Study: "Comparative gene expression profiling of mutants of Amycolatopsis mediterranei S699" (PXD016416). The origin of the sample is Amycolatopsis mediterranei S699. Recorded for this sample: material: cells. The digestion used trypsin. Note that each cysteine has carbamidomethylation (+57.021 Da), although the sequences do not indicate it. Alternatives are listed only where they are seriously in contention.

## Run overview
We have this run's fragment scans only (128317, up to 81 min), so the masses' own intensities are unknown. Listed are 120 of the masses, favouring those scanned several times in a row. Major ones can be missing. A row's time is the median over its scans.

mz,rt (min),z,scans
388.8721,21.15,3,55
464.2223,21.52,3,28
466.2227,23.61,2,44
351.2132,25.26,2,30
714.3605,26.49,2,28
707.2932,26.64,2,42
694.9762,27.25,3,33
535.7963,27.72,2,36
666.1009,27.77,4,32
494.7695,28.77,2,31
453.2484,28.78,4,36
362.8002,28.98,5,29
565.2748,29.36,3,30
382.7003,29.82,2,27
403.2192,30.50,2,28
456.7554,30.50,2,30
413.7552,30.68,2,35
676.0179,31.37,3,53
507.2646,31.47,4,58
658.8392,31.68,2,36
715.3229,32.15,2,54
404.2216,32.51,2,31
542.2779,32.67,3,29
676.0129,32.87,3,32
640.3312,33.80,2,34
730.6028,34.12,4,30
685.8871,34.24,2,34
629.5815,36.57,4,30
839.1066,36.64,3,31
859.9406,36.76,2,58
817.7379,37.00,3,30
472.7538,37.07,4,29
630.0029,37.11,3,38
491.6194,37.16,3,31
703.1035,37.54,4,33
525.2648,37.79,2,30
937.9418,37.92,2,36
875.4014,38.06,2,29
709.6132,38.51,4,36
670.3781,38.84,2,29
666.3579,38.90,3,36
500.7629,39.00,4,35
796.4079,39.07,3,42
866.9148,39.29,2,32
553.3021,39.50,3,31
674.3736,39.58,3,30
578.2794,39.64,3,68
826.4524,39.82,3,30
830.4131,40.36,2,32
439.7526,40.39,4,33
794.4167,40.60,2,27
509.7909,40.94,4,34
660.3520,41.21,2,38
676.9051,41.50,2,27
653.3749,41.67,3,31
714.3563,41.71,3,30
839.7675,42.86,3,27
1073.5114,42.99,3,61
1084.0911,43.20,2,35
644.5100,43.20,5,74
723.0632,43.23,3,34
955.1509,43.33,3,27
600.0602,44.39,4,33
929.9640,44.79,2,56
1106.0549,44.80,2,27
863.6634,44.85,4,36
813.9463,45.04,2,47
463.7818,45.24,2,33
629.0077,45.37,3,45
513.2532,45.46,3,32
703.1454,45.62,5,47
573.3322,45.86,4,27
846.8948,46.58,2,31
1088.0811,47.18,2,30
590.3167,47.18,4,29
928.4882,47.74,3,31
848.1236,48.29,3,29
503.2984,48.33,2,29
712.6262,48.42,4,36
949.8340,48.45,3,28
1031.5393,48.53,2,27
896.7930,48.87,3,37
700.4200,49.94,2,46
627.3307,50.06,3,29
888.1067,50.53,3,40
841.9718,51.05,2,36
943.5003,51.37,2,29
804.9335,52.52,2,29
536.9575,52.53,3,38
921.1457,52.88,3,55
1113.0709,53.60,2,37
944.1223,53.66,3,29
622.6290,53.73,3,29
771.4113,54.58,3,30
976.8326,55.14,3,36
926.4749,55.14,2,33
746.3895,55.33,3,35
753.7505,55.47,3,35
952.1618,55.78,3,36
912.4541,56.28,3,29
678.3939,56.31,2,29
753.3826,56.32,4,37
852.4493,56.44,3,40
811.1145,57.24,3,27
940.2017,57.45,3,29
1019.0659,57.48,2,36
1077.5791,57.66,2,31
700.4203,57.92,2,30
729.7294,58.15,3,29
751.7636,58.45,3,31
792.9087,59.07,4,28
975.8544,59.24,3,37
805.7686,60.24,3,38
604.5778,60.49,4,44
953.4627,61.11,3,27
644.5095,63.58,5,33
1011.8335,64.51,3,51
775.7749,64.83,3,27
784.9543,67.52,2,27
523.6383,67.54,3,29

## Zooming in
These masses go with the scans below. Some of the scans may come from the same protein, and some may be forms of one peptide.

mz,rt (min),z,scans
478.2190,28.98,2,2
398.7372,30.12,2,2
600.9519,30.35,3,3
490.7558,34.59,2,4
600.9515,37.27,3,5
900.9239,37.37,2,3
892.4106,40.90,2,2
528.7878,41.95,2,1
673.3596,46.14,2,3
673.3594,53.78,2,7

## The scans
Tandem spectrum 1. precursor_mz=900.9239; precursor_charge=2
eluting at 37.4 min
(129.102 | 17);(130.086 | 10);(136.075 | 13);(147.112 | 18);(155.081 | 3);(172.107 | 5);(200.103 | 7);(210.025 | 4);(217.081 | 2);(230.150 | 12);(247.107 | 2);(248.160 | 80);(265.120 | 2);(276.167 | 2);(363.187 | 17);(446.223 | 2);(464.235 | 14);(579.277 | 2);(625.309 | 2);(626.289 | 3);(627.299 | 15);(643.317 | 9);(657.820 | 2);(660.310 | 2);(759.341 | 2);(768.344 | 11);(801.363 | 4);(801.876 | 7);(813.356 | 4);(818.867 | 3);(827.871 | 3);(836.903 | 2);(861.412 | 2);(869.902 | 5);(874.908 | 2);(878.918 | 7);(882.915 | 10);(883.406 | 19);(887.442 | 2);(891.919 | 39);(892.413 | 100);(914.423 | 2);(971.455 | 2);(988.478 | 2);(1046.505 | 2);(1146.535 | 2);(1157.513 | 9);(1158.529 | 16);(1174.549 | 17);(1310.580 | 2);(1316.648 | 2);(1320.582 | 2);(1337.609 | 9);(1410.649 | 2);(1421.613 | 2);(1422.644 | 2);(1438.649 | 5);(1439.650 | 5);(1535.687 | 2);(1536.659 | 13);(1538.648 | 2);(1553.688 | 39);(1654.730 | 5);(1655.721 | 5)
Labelled peaks: 129.102: y1-H2O; 130.086: y1-NH3; 136.075: imm. Y; 147.112: y1; 172.107: a2; 200.103: b2; 217.081: int TD; 230.150: y2-H2O; 247.107: int YT-H2O; 248.160: y2; 265.120: int YT; 363.187: y3; 446.223: y4-H2O; 464.235: y4; 625.309: b6-H2O; 626.289: b6-NH3; 627.299: y5; 643.317: b6; 657.820: y11++; 660.310: b12-H2O++; 768.344: b14-H2O++; 813.356: y7; 818.867: b15-H2O++; 827.871: b15++; 836.903: y15++; 887.442: b8; 891.919: prec-H2O++; 892.413: prec-NH3++; 971.455: b9-NH3; 988.478: b9; 1157.513: b11-NH3; 1158.529: y10; 1174.549: b11; 1320.582: b12-NH3; 1337.609: b12; 1438.649: b13; 1439.650: b13 13C; 1535.687: b14-H2O; 1536.659: b14-NH3; 1553.688: b14; 1654.730: b15; 1655.721: b15 13C
Candidate sequences:
1. QAGTERPFTGEYTDTK | very strong, 99%

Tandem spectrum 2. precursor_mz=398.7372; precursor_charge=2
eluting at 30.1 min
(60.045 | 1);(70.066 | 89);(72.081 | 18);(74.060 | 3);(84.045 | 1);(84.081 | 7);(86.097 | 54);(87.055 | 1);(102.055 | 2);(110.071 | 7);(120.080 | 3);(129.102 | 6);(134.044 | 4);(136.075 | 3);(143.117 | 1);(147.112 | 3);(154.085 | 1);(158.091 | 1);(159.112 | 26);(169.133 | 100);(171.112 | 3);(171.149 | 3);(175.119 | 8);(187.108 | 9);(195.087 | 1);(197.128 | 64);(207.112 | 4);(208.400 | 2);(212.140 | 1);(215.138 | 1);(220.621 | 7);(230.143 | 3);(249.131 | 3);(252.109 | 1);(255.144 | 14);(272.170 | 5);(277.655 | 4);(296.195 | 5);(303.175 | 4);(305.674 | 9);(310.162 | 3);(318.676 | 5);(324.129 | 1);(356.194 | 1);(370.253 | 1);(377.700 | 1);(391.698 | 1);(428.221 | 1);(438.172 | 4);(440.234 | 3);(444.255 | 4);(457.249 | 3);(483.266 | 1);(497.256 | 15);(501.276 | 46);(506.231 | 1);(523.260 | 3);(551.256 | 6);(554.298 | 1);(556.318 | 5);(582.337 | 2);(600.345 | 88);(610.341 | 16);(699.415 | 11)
Labelled peaks: 70.066: imm. P; 72.081: imm. V; 74.060: imm. T; 158.091: y1-NH3; 169.133: a2; 175.119: y1; 197.128: b2; 255.144: y2-NH3; 272.170: y2; 296.195: b3; 356.194: y3-NH3; 444.255: y4; 483.266: y5-H2O; 501.276: y5; 582.337: y6-H2O; 600.345: y6; 699.415: y7
Candidate sequences:
1. PVVGATPR | very strong, 99%

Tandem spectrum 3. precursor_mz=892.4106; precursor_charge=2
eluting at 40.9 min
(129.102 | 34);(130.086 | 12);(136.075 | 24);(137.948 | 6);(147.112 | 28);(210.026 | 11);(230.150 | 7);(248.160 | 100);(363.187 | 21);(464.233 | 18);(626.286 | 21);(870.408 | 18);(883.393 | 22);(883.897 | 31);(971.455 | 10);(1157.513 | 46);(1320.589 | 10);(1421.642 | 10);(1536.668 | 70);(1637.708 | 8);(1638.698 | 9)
Relative to scan 1, the neutral mass is about 17.03 Da lighter. Recurring here: that scan's y1, y2, y3 and y4. Shifted by that mass: that scan's b6 to 626.286, b8 to 870.408, b9 to 971.455, b11 to 1157.513, b12 to 1320.589.
Labelled peaks: 129.102: y1-H2O; 130.086: y1-NH3; 136.075: imm. Y; 147.112: y1; 230.150: y2-H2O; 248.160: y2; 363.187: y3; 464.233: y4; 626.286: b6; 870.408: b8; 883.393: prec-H2O++; 883.897: prec-NH3++; 971.455: b9; 1157.513: b11; 1320.589: b12; 1421.642: b13; 1536.668: b14; 1637.708: b15; 1638.698: b15 13C
Candidate sequences:
1. [-17.0265]-QAGTERPFTGEYTDTK | very strong, 99%

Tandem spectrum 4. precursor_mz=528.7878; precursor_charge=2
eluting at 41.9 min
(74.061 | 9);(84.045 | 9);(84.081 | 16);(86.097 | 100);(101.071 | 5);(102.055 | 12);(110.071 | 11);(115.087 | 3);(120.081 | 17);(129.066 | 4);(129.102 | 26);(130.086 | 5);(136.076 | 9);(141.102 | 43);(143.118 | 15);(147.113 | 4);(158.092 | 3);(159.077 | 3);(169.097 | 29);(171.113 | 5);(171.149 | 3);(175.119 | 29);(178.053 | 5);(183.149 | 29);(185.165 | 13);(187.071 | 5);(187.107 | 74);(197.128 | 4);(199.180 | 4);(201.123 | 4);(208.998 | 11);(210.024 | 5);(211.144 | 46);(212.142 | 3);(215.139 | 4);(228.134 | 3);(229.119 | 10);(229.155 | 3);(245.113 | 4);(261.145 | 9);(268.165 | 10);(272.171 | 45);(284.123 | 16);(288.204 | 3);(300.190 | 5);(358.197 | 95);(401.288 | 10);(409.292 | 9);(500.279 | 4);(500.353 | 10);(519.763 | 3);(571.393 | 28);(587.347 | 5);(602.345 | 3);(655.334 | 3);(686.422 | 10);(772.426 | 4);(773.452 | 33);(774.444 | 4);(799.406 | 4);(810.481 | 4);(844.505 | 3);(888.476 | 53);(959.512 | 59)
Labelled peaks: 86.097: imm. L/I; 141.102: a2; 143.118: int AV-CO; 158.092: y1-NH3; 159.077: int AD-CO; 169.097: b2; 171.113: int AV; 175.119: y1; 187.071: int AD; 284.123: b3; 288.204: y2; 401.288: y3; 500.353: y4; 571.393: y5; 686.422: y6; 773.452: y7; 888.476: y8; 959.512: y9
Candidate sequences:
1. PADSDAVLLR | very strong, 99%

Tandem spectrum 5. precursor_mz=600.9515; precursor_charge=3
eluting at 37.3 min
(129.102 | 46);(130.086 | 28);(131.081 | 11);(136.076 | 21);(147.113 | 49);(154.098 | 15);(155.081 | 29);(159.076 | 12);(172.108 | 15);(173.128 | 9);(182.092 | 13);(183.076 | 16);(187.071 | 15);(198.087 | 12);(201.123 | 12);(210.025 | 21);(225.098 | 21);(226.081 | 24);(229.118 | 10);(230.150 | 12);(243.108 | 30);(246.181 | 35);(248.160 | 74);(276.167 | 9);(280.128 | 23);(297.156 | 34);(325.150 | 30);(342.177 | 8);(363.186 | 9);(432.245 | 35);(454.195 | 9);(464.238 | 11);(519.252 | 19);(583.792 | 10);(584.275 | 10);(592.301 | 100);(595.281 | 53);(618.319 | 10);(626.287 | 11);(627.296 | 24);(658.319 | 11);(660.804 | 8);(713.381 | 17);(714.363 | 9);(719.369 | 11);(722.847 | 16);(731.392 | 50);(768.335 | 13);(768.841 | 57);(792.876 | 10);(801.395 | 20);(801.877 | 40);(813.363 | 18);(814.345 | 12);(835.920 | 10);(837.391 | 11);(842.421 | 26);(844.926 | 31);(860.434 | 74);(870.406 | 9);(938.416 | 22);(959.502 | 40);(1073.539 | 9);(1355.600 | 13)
Same neutral mass as scan 1, at another charge and at about the same time. Shared peaks include that scan's y1, y2, y3, y4, y5 and y7.
Labelled peaks: 129.102: y1-H2O; 130.086: y1-NH3; 136.076: imm. Y; 147.113: y1; 172.108: a2; 182.092: b2-H2O; 183.076: b2-NH3; 230.150: y2-H2O; 248.160: y2; 363.186: y3; 464.238: y4; 626.287: b6-NH3; 627.296: y5; 768.335: b14-H2O++; 813.363: y7; 870.406: b8-NH3
Candidate sequences:
1. QAGTERPFTGEYTDTK | strong, 90%

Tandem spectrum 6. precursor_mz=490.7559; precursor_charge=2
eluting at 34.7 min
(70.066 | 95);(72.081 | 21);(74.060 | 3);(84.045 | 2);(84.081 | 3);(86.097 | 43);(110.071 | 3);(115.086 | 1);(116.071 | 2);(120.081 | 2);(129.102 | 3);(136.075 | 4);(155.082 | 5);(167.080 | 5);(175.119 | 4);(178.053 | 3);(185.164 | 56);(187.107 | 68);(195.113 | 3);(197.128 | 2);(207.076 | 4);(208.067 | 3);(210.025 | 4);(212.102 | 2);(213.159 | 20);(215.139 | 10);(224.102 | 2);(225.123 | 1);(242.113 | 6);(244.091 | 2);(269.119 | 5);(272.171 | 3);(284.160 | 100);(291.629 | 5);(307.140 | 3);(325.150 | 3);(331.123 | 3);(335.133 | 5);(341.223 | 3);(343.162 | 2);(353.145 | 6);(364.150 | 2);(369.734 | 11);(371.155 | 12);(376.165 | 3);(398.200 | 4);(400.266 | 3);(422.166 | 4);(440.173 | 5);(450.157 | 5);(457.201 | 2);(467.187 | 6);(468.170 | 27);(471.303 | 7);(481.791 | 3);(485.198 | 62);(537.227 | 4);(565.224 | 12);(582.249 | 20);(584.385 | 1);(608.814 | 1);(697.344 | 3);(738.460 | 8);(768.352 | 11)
Labelled peaks: 70.066: imm. P; 72.081: imm. V; 84.045: imm. E-H2O; 86.097: imm. L/I; 155.082: int PG; 185.164: a2; 187.107: y2; 195.113: int PP; 197.128: int VP; 212.102: int NP; 213.159: b2; 224.102: int PGS-H2O; 242.113: int PGS; 244.091: int EN; 284.160: y3; 331.123: int SEN; 371.155: int PGSE; 398.200: y4; 485.198: int PGSEN; 582.249: int PGSENP; 697.344: b7; 768.352: y8
Candidate sequences:
1. LVPGSENPPA | strong, 90%
Probable second peptide in the scan: EIGPIAKPR/2 at m/z 490.80, with 175.119: y1; 272.171: y2; 400.266: y3; 471.303: y4; 584.385: y5; 738.460: y7

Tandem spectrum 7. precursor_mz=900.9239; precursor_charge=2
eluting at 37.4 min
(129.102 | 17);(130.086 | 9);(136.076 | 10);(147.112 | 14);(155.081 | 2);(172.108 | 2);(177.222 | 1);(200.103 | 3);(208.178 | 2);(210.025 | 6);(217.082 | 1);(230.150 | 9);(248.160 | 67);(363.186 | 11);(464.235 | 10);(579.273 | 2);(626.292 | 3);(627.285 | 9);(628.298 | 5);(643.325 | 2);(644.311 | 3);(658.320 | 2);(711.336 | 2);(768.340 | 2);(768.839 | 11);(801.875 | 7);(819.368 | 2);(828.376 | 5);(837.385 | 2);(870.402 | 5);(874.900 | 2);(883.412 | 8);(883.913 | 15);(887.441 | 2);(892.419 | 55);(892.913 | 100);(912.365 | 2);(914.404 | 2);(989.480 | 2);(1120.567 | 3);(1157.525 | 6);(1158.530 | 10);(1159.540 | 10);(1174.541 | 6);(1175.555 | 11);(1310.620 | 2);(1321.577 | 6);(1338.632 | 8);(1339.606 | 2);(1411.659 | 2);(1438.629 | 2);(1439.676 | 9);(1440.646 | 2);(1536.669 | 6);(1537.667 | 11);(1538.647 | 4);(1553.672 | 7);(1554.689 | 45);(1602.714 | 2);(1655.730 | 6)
Same precursor as scan 1 and at about the same time. Shared peaks include that scan's b8, b11, b14, y1, y2, y3, y4 and y10.
Labelled peaks: 129.102: y1-H2O; 130.086: y1-NH3; 136.076: imm. Y; 147.112: y1; 172.108: a2; 200.103: b2; 217.082: int TD; 230.150: y2-H2O; 248.160: y2; 363.186: y3; 464.235: y4; 579.273: b11-NH3++; 626.292: b6-NH3; 643.325: b6; 768.340: b14-H2O++; 768.839: b14-NH3++; 819.368: b15-NH3++; 828.376: y15-NH3++; 870.402: b8-NH3; 887.441: b8; 892.419: prec-NH3++; 914.404: y8; 1157.525: b11-NH3; 1158.530: y10; 1159.540: y10 13C; 1174.541: b11; 1536.669: b14-NH3; 1553.672: b14; 1655.730: y15-NH3
Candidate sequences:
1. QAGTERPFTGEYTDTK | very strong, 99%

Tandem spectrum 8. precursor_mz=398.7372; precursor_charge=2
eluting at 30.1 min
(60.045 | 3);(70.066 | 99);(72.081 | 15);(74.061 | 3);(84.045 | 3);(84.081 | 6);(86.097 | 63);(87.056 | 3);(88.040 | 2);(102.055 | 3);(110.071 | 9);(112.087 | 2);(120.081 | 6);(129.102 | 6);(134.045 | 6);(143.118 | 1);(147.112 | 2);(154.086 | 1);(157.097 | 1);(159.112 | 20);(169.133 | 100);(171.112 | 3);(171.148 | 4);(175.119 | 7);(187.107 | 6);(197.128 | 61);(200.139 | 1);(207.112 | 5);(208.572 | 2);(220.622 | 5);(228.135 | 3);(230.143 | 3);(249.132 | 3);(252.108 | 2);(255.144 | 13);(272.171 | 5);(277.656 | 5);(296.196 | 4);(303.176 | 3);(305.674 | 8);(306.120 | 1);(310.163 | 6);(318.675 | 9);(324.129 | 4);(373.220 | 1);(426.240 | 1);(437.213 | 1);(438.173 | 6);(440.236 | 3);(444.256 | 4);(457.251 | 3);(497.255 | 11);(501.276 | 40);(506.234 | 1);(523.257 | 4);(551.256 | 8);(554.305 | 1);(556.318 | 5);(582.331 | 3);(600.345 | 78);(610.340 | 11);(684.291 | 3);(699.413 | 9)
The same precursor as scan 2 and at about the same time. Recurring here: that scan's b2, b3, y1, y2, y4, y5, y6 and y7.
Labelled peaks: 70.066: imm. P; 72.081: imm. V; 74.061: imm. T; 112.087: imm. R-NH3; 129.102: int VG-CO; 157.097: int VG; 169.133: a2; 175.119: y1; 197.128: b2; 228.135: int VGA; 255.144: y2-NH3; 272.171: y2; 296.196: b3; 373.220: y3; 444.256: y4; 501.276: y5; 582.331: y6-H2O; 600.345: y6; 699.413: y7
Candidate sequences:
1. PVVGATPR | very strong, 99%

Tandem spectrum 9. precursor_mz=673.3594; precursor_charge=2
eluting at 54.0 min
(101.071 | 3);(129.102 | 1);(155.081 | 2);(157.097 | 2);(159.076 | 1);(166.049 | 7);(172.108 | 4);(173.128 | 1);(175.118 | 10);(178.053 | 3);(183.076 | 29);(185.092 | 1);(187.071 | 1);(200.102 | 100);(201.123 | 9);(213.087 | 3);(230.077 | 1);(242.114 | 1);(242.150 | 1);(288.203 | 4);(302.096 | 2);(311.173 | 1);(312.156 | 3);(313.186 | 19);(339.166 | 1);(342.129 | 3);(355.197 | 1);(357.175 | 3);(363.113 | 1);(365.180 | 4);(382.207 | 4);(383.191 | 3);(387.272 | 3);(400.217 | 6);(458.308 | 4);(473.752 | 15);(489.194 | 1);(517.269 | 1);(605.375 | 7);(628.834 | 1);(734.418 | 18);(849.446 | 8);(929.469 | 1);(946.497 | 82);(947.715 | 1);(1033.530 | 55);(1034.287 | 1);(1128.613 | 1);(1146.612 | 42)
Labelled peaks: 101.071: imm. Q; 157.097: int SP-CO; 172.108: a2; 173.128: int LS-CO; 175.118: y1; 183.076: b2-NH3; 185.092: int SP; 200.102: b2; 201.123: int LS; 213.087: int PD; 242.150: int QL; 288.203: y2; 313.186: b3; 342.129: int PDE; 382.207: b4-H2O; 383.191: b4-NH3; 387.272: y3; 400.217: b4; 458.308: y4; 473.752: y8++; 489.194: int PDEF; 517.269: y9++; 605.375: y5; 628.834: y11-H2O++; 734.418: y6; 849.446: y7; 929.469: y8-NH3; 946.497: y8; 1033.530: y9; 1128.613: y10-H2O; 1146.612: y10
Candidate sequences:
1. AQLSPDEFAVLR | very strong, 99%

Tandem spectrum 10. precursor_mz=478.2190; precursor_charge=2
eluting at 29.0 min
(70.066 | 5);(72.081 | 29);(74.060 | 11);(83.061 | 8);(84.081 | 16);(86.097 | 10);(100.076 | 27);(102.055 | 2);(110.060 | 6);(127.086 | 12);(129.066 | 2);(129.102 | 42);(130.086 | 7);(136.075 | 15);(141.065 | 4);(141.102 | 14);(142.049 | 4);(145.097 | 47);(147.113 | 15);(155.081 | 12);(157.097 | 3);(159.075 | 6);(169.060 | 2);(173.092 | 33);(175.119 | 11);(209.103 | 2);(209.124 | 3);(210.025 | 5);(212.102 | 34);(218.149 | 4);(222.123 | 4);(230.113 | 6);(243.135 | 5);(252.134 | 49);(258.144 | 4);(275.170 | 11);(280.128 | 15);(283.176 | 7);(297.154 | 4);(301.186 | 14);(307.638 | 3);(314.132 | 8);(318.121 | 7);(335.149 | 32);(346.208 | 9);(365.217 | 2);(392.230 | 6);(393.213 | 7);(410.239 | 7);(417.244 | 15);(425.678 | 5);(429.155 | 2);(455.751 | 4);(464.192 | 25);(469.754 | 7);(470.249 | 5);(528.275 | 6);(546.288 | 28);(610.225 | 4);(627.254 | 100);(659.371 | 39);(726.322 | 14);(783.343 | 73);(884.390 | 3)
Labelled peaks: 72.081: imm. V; 74.060: imm. T; 102.055: imm. E; 129.102: int GV-CO; 136.075: imm. Y; 141.065: int TG-H2O; 145.097: a2; 155.081: b2-H2O; 157.097: int GV; 159.075: int TG; 173.092: b2; 175.119: y1; 212.102: b3-H2O; 230.113: b3; 258.144: int TGV; 314.132: y4++; 318.121: y2-NH3; 335.149: y2; 464.192: y3; 610.225: y4-NH3; 627.254: y4; 726.322: y5; 783.343: y6; 884.390: y7
Candidate sequences:
1. ATGVYECR | very strong, 99%

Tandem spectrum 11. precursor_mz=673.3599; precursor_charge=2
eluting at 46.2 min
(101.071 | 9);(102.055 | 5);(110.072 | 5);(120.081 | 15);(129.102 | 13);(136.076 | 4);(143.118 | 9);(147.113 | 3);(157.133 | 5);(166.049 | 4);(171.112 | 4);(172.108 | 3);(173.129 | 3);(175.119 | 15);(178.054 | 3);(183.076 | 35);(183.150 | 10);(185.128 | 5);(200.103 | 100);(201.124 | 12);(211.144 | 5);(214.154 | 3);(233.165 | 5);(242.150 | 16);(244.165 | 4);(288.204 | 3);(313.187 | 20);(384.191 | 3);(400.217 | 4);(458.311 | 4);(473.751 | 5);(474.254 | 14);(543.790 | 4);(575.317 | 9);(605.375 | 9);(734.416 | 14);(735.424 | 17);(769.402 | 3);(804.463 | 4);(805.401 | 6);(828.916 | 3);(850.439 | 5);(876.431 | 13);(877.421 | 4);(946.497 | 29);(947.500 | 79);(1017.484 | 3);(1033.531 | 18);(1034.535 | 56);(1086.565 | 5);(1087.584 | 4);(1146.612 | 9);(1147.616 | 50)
Same precursor as scan 9, but 8 min earlier. Recurring here: scan 9's y2, y4, y5, y6, y8, y8++, y9 and y10.
Labelled peaks: 101.071: imm. Q; 102.055: imm. E; 120.081: imm. F; 143.118: int AV-CO; 171.112: int AV; 172.108: a2; 173.129: int LS-CO; 175.119: y1; 183.076: b2-NH3; 200.103: b2; 201.124: int LS; 214.154: int QL-CO; 242.150: int QL; 288.204: y2; 313.187: b3; 400.217: b4; 458.311: y4; 473.751: y8++; 605.375: y5; 734.416: y6; 946.497: y8; 1033.531: y9; 1146.612: y10
Candidate sequences:
1. AQLSPDEFAVLR | very strong, 99%

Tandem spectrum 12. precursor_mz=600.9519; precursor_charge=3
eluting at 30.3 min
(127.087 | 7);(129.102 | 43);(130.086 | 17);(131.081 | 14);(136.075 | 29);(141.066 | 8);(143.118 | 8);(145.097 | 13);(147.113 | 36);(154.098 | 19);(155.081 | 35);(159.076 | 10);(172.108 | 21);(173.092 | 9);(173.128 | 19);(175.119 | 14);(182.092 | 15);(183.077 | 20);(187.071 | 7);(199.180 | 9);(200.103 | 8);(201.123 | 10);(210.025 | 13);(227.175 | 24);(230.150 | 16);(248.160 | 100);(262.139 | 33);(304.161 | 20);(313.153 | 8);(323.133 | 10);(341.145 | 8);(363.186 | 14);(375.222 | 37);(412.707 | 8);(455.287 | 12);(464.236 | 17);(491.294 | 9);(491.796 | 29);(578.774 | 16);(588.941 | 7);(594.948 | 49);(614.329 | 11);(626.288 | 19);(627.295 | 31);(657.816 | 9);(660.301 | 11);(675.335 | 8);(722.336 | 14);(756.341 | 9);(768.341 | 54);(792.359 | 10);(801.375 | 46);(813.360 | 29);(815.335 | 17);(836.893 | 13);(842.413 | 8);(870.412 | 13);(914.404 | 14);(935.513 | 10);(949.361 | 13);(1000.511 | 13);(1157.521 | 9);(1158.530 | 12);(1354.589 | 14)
Same neutral mass as scan 1, at another charge, but 7 min earlier. The peaks in common include that scan's y2, y3, y4, y5, y7, y10, y11++ and y15++.
Labelled peaks: 129.102: y1-H2O; 130.086: y1-NH3; 131.081: int GT-CO; 136.075: imm. Y; 141.066: int GT-H2O; 147.113: y1; 159.076: int GT; 172.108: a2; 173.092: y3-H2O++; 182.092: b2-H2O; 183.077: b2-NH3; 187.071: int GE; 200.103: b2; 230.150: y2-H2O; 248.160: y2; 313.153: b6-H2O++; 341.145: b4-NH3; 363.186: y3; 464.236: y4; 578.774: b11-H2O++; 594.948: prec-H2O+++; 626.288: b6-NH3; 627.295: y5; 657.816: y11++; 660.301: b12-H2O++; 722.336: y12++; 756.341: y6; 768.341: b14-H2O++; 801.375: y14++; 813.360: y7; 836.893: y15++; 870.412: b8-NH3; 914.404: y8; 1157.521: b11-NH3; 1158.530: y10
Candidate sequences:
1. QAGTERPFTGEYTDTK | very strong, 99%

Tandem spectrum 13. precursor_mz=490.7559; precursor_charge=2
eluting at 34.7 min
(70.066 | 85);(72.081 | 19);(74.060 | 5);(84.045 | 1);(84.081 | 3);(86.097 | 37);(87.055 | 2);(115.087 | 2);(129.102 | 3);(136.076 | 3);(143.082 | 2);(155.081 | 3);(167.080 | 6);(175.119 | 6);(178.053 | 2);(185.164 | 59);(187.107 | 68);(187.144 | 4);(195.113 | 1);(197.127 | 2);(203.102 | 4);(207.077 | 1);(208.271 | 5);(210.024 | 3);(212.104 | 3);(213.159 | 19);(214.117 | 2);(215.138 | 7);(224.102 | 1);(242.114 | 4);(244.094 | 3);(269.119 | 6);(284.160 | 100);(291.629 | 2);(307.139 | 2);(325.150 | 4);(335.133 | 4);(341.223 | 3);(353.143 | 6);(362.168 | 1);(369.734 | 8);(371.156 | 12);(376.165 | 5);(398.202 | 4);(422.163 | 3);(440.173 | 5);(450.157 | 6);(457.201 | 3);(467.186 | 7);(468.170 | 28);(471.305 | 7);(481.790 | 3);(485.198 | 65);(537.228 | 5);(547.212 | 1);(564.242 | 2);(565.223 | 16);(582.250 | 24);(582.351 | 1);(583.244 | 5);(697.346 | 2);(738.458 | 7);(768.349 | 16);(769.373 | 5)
Same precursor as scan 6 and at about the same time. Recurring here: that scan's b2, b7, y2, y3, y4 and y8.
Labelled peaks: 70.066: imm. P; 72.081: imm. V; 84.045: imm. E-H2O; 86.097: imm. L/I; 87.055: imm. N; 155.081: int PG; 185.164: a2; 187.107: y2; 195.113: int PP; 197.127: int VP; 212.104: int NP; 213.159: b2; 224.102: int PGS-H2O; 242.114: int PGS; 244.094: int EN; 284.160: y3; 371.156: int PGSE; 398.202: y4; 485.198: int PGSEN; 582.250: int PGSENP; 697.346: b7; 768.349: y8
Candidate sequences:
1. LVPGSENPPA | strong, 90%

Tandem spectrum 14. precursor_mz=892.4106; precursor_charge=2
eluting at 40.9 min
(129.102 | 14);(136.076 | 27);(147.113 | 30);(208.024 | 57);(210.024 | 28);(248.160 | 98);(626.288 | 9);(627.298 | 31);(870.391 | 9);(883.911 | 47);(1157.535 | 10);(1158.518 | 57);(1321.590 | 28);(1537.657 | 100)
The same precursor as scan 3 and at about the same time. Shared peaks include that scan's b6, y1 and y2.
Labelled peaks: 129.102: y1-H2O; 136.076: imm. Y; 147.113: y1; 248.160: y2; 626.288: b6; 627.298: y5
Candidate sequences:
1. [-17.0265]-QAGTERPFTGEYTDTK | strong, 90%

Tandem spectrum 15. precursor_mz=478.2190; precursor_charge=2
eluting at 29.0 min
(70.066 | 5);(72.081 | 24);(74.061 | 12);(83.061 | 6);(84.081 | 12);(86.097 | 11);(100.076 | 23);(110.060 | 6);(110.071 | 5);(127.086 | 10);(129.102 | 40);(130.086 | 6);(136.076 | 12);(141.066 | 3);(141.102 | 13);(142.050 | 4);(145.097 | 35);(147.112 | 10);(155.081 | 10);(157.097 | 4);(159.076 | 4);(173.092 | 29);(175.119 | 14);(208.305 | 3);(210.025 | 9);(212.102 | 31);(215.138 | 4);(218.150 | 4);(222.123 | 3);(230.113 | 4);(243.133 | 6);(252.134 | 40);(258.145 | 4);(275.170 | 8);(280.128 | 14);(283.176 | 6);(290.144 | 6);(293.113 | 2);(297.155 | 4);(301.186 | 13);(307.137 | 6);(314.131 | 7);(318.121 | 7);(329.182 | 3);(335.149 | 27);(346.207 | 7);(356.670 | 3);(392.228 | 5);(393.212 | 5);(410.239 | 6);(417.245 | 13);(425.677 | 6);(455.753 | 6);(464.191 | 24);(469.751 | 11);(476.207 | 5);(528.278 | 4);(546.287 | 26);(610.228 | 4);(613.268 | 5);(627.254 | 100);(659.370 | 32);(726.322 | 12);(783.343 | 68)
The same precursor as scan 10 and at about the same time. Recurring here: that scan's b3, y1, y2, y3, y4, y4++, y5 and y6.
Labelled peaks: 72.081: imm. V; 74.061: imm. T; 129.102: int GV-CO; 136.076: imm. Y; 141.066: int TG-H2O; 145.097: a2; 155.081: b2-H2O; 157.097: int GV; 159.076: int TG; 173.092: b2; 175.119: y1; 212.102: b3-H2O; 230.113: b3; 258.145: int TGV; 293.113: int YE; 301.186: a4; 314.131: y4++; 318.121: y2-NH3; 329.182: b4; 335.149: y2; 464.191: y3; 610.228: y4-NH3; 627.254: y4; 726.322: y5; 783.343: y6
Candidate sequences:
1. ATGVYECR | very strong, 99%

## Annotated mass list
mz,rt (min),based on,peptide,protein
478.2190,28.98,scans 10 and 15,ATGVYECR,peptide-methionine (R)-S-oxide reductase (A0A9R0NV87)
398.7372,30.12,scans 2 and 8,PVVGATPR,peptide-methionine (R)-S-oxide reductase (A0A9R0NV87)
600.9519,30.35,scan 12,QAGTERPFTGEYTDTK,peptide-methionine (R)-S-oxide reductase (A0A9R0NV87)
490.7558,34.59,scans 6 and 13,LVPGSENPPA,peptide-methionine (R)-S-oxide reductase (A0A9R0NV87)
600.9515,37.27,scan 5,QAGTERPFTGEYTDTK,peptide-methionine (R)-S-oxide reductase (A0A9R0NV87)
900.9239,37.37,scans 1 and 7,QAGTERPFTGEYTDTK,peptide-methionine (R)-S-oxide reductase (A0A9R0NV87)
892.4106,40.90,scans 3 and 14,[-17.0265]-QAGTERPFTGEYTDTK,peptide-methionine (R)-S-oxide reductase (A0A9R0NV87)
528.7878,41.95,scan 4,PADSDAVLLR,peptide-methionine (R)-S-oxide reductase (A0A9R0NV87)
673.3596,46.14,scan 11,AQLSPDEFAVLR,peptide-methionine (R)-S-oxide reductase (A0A9R0NV87)
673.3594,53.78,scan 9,AQLSPDEFAVLR,peptide-methionine (R)-S-oxide reductase (A0A9R0NV87)

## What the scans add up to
- Scans 1, 2, 3, 4, 5, 6, 7, 8, 9, 10, 11, 12, 13, 14 and 15: 6 peptides of peptide-methionine (R)-S-oxide reductase (RAM_13475, A0A9R0NV87). These scans cover residues 3-10, 20-55, 80-89 and 136-145 of its 145 residues.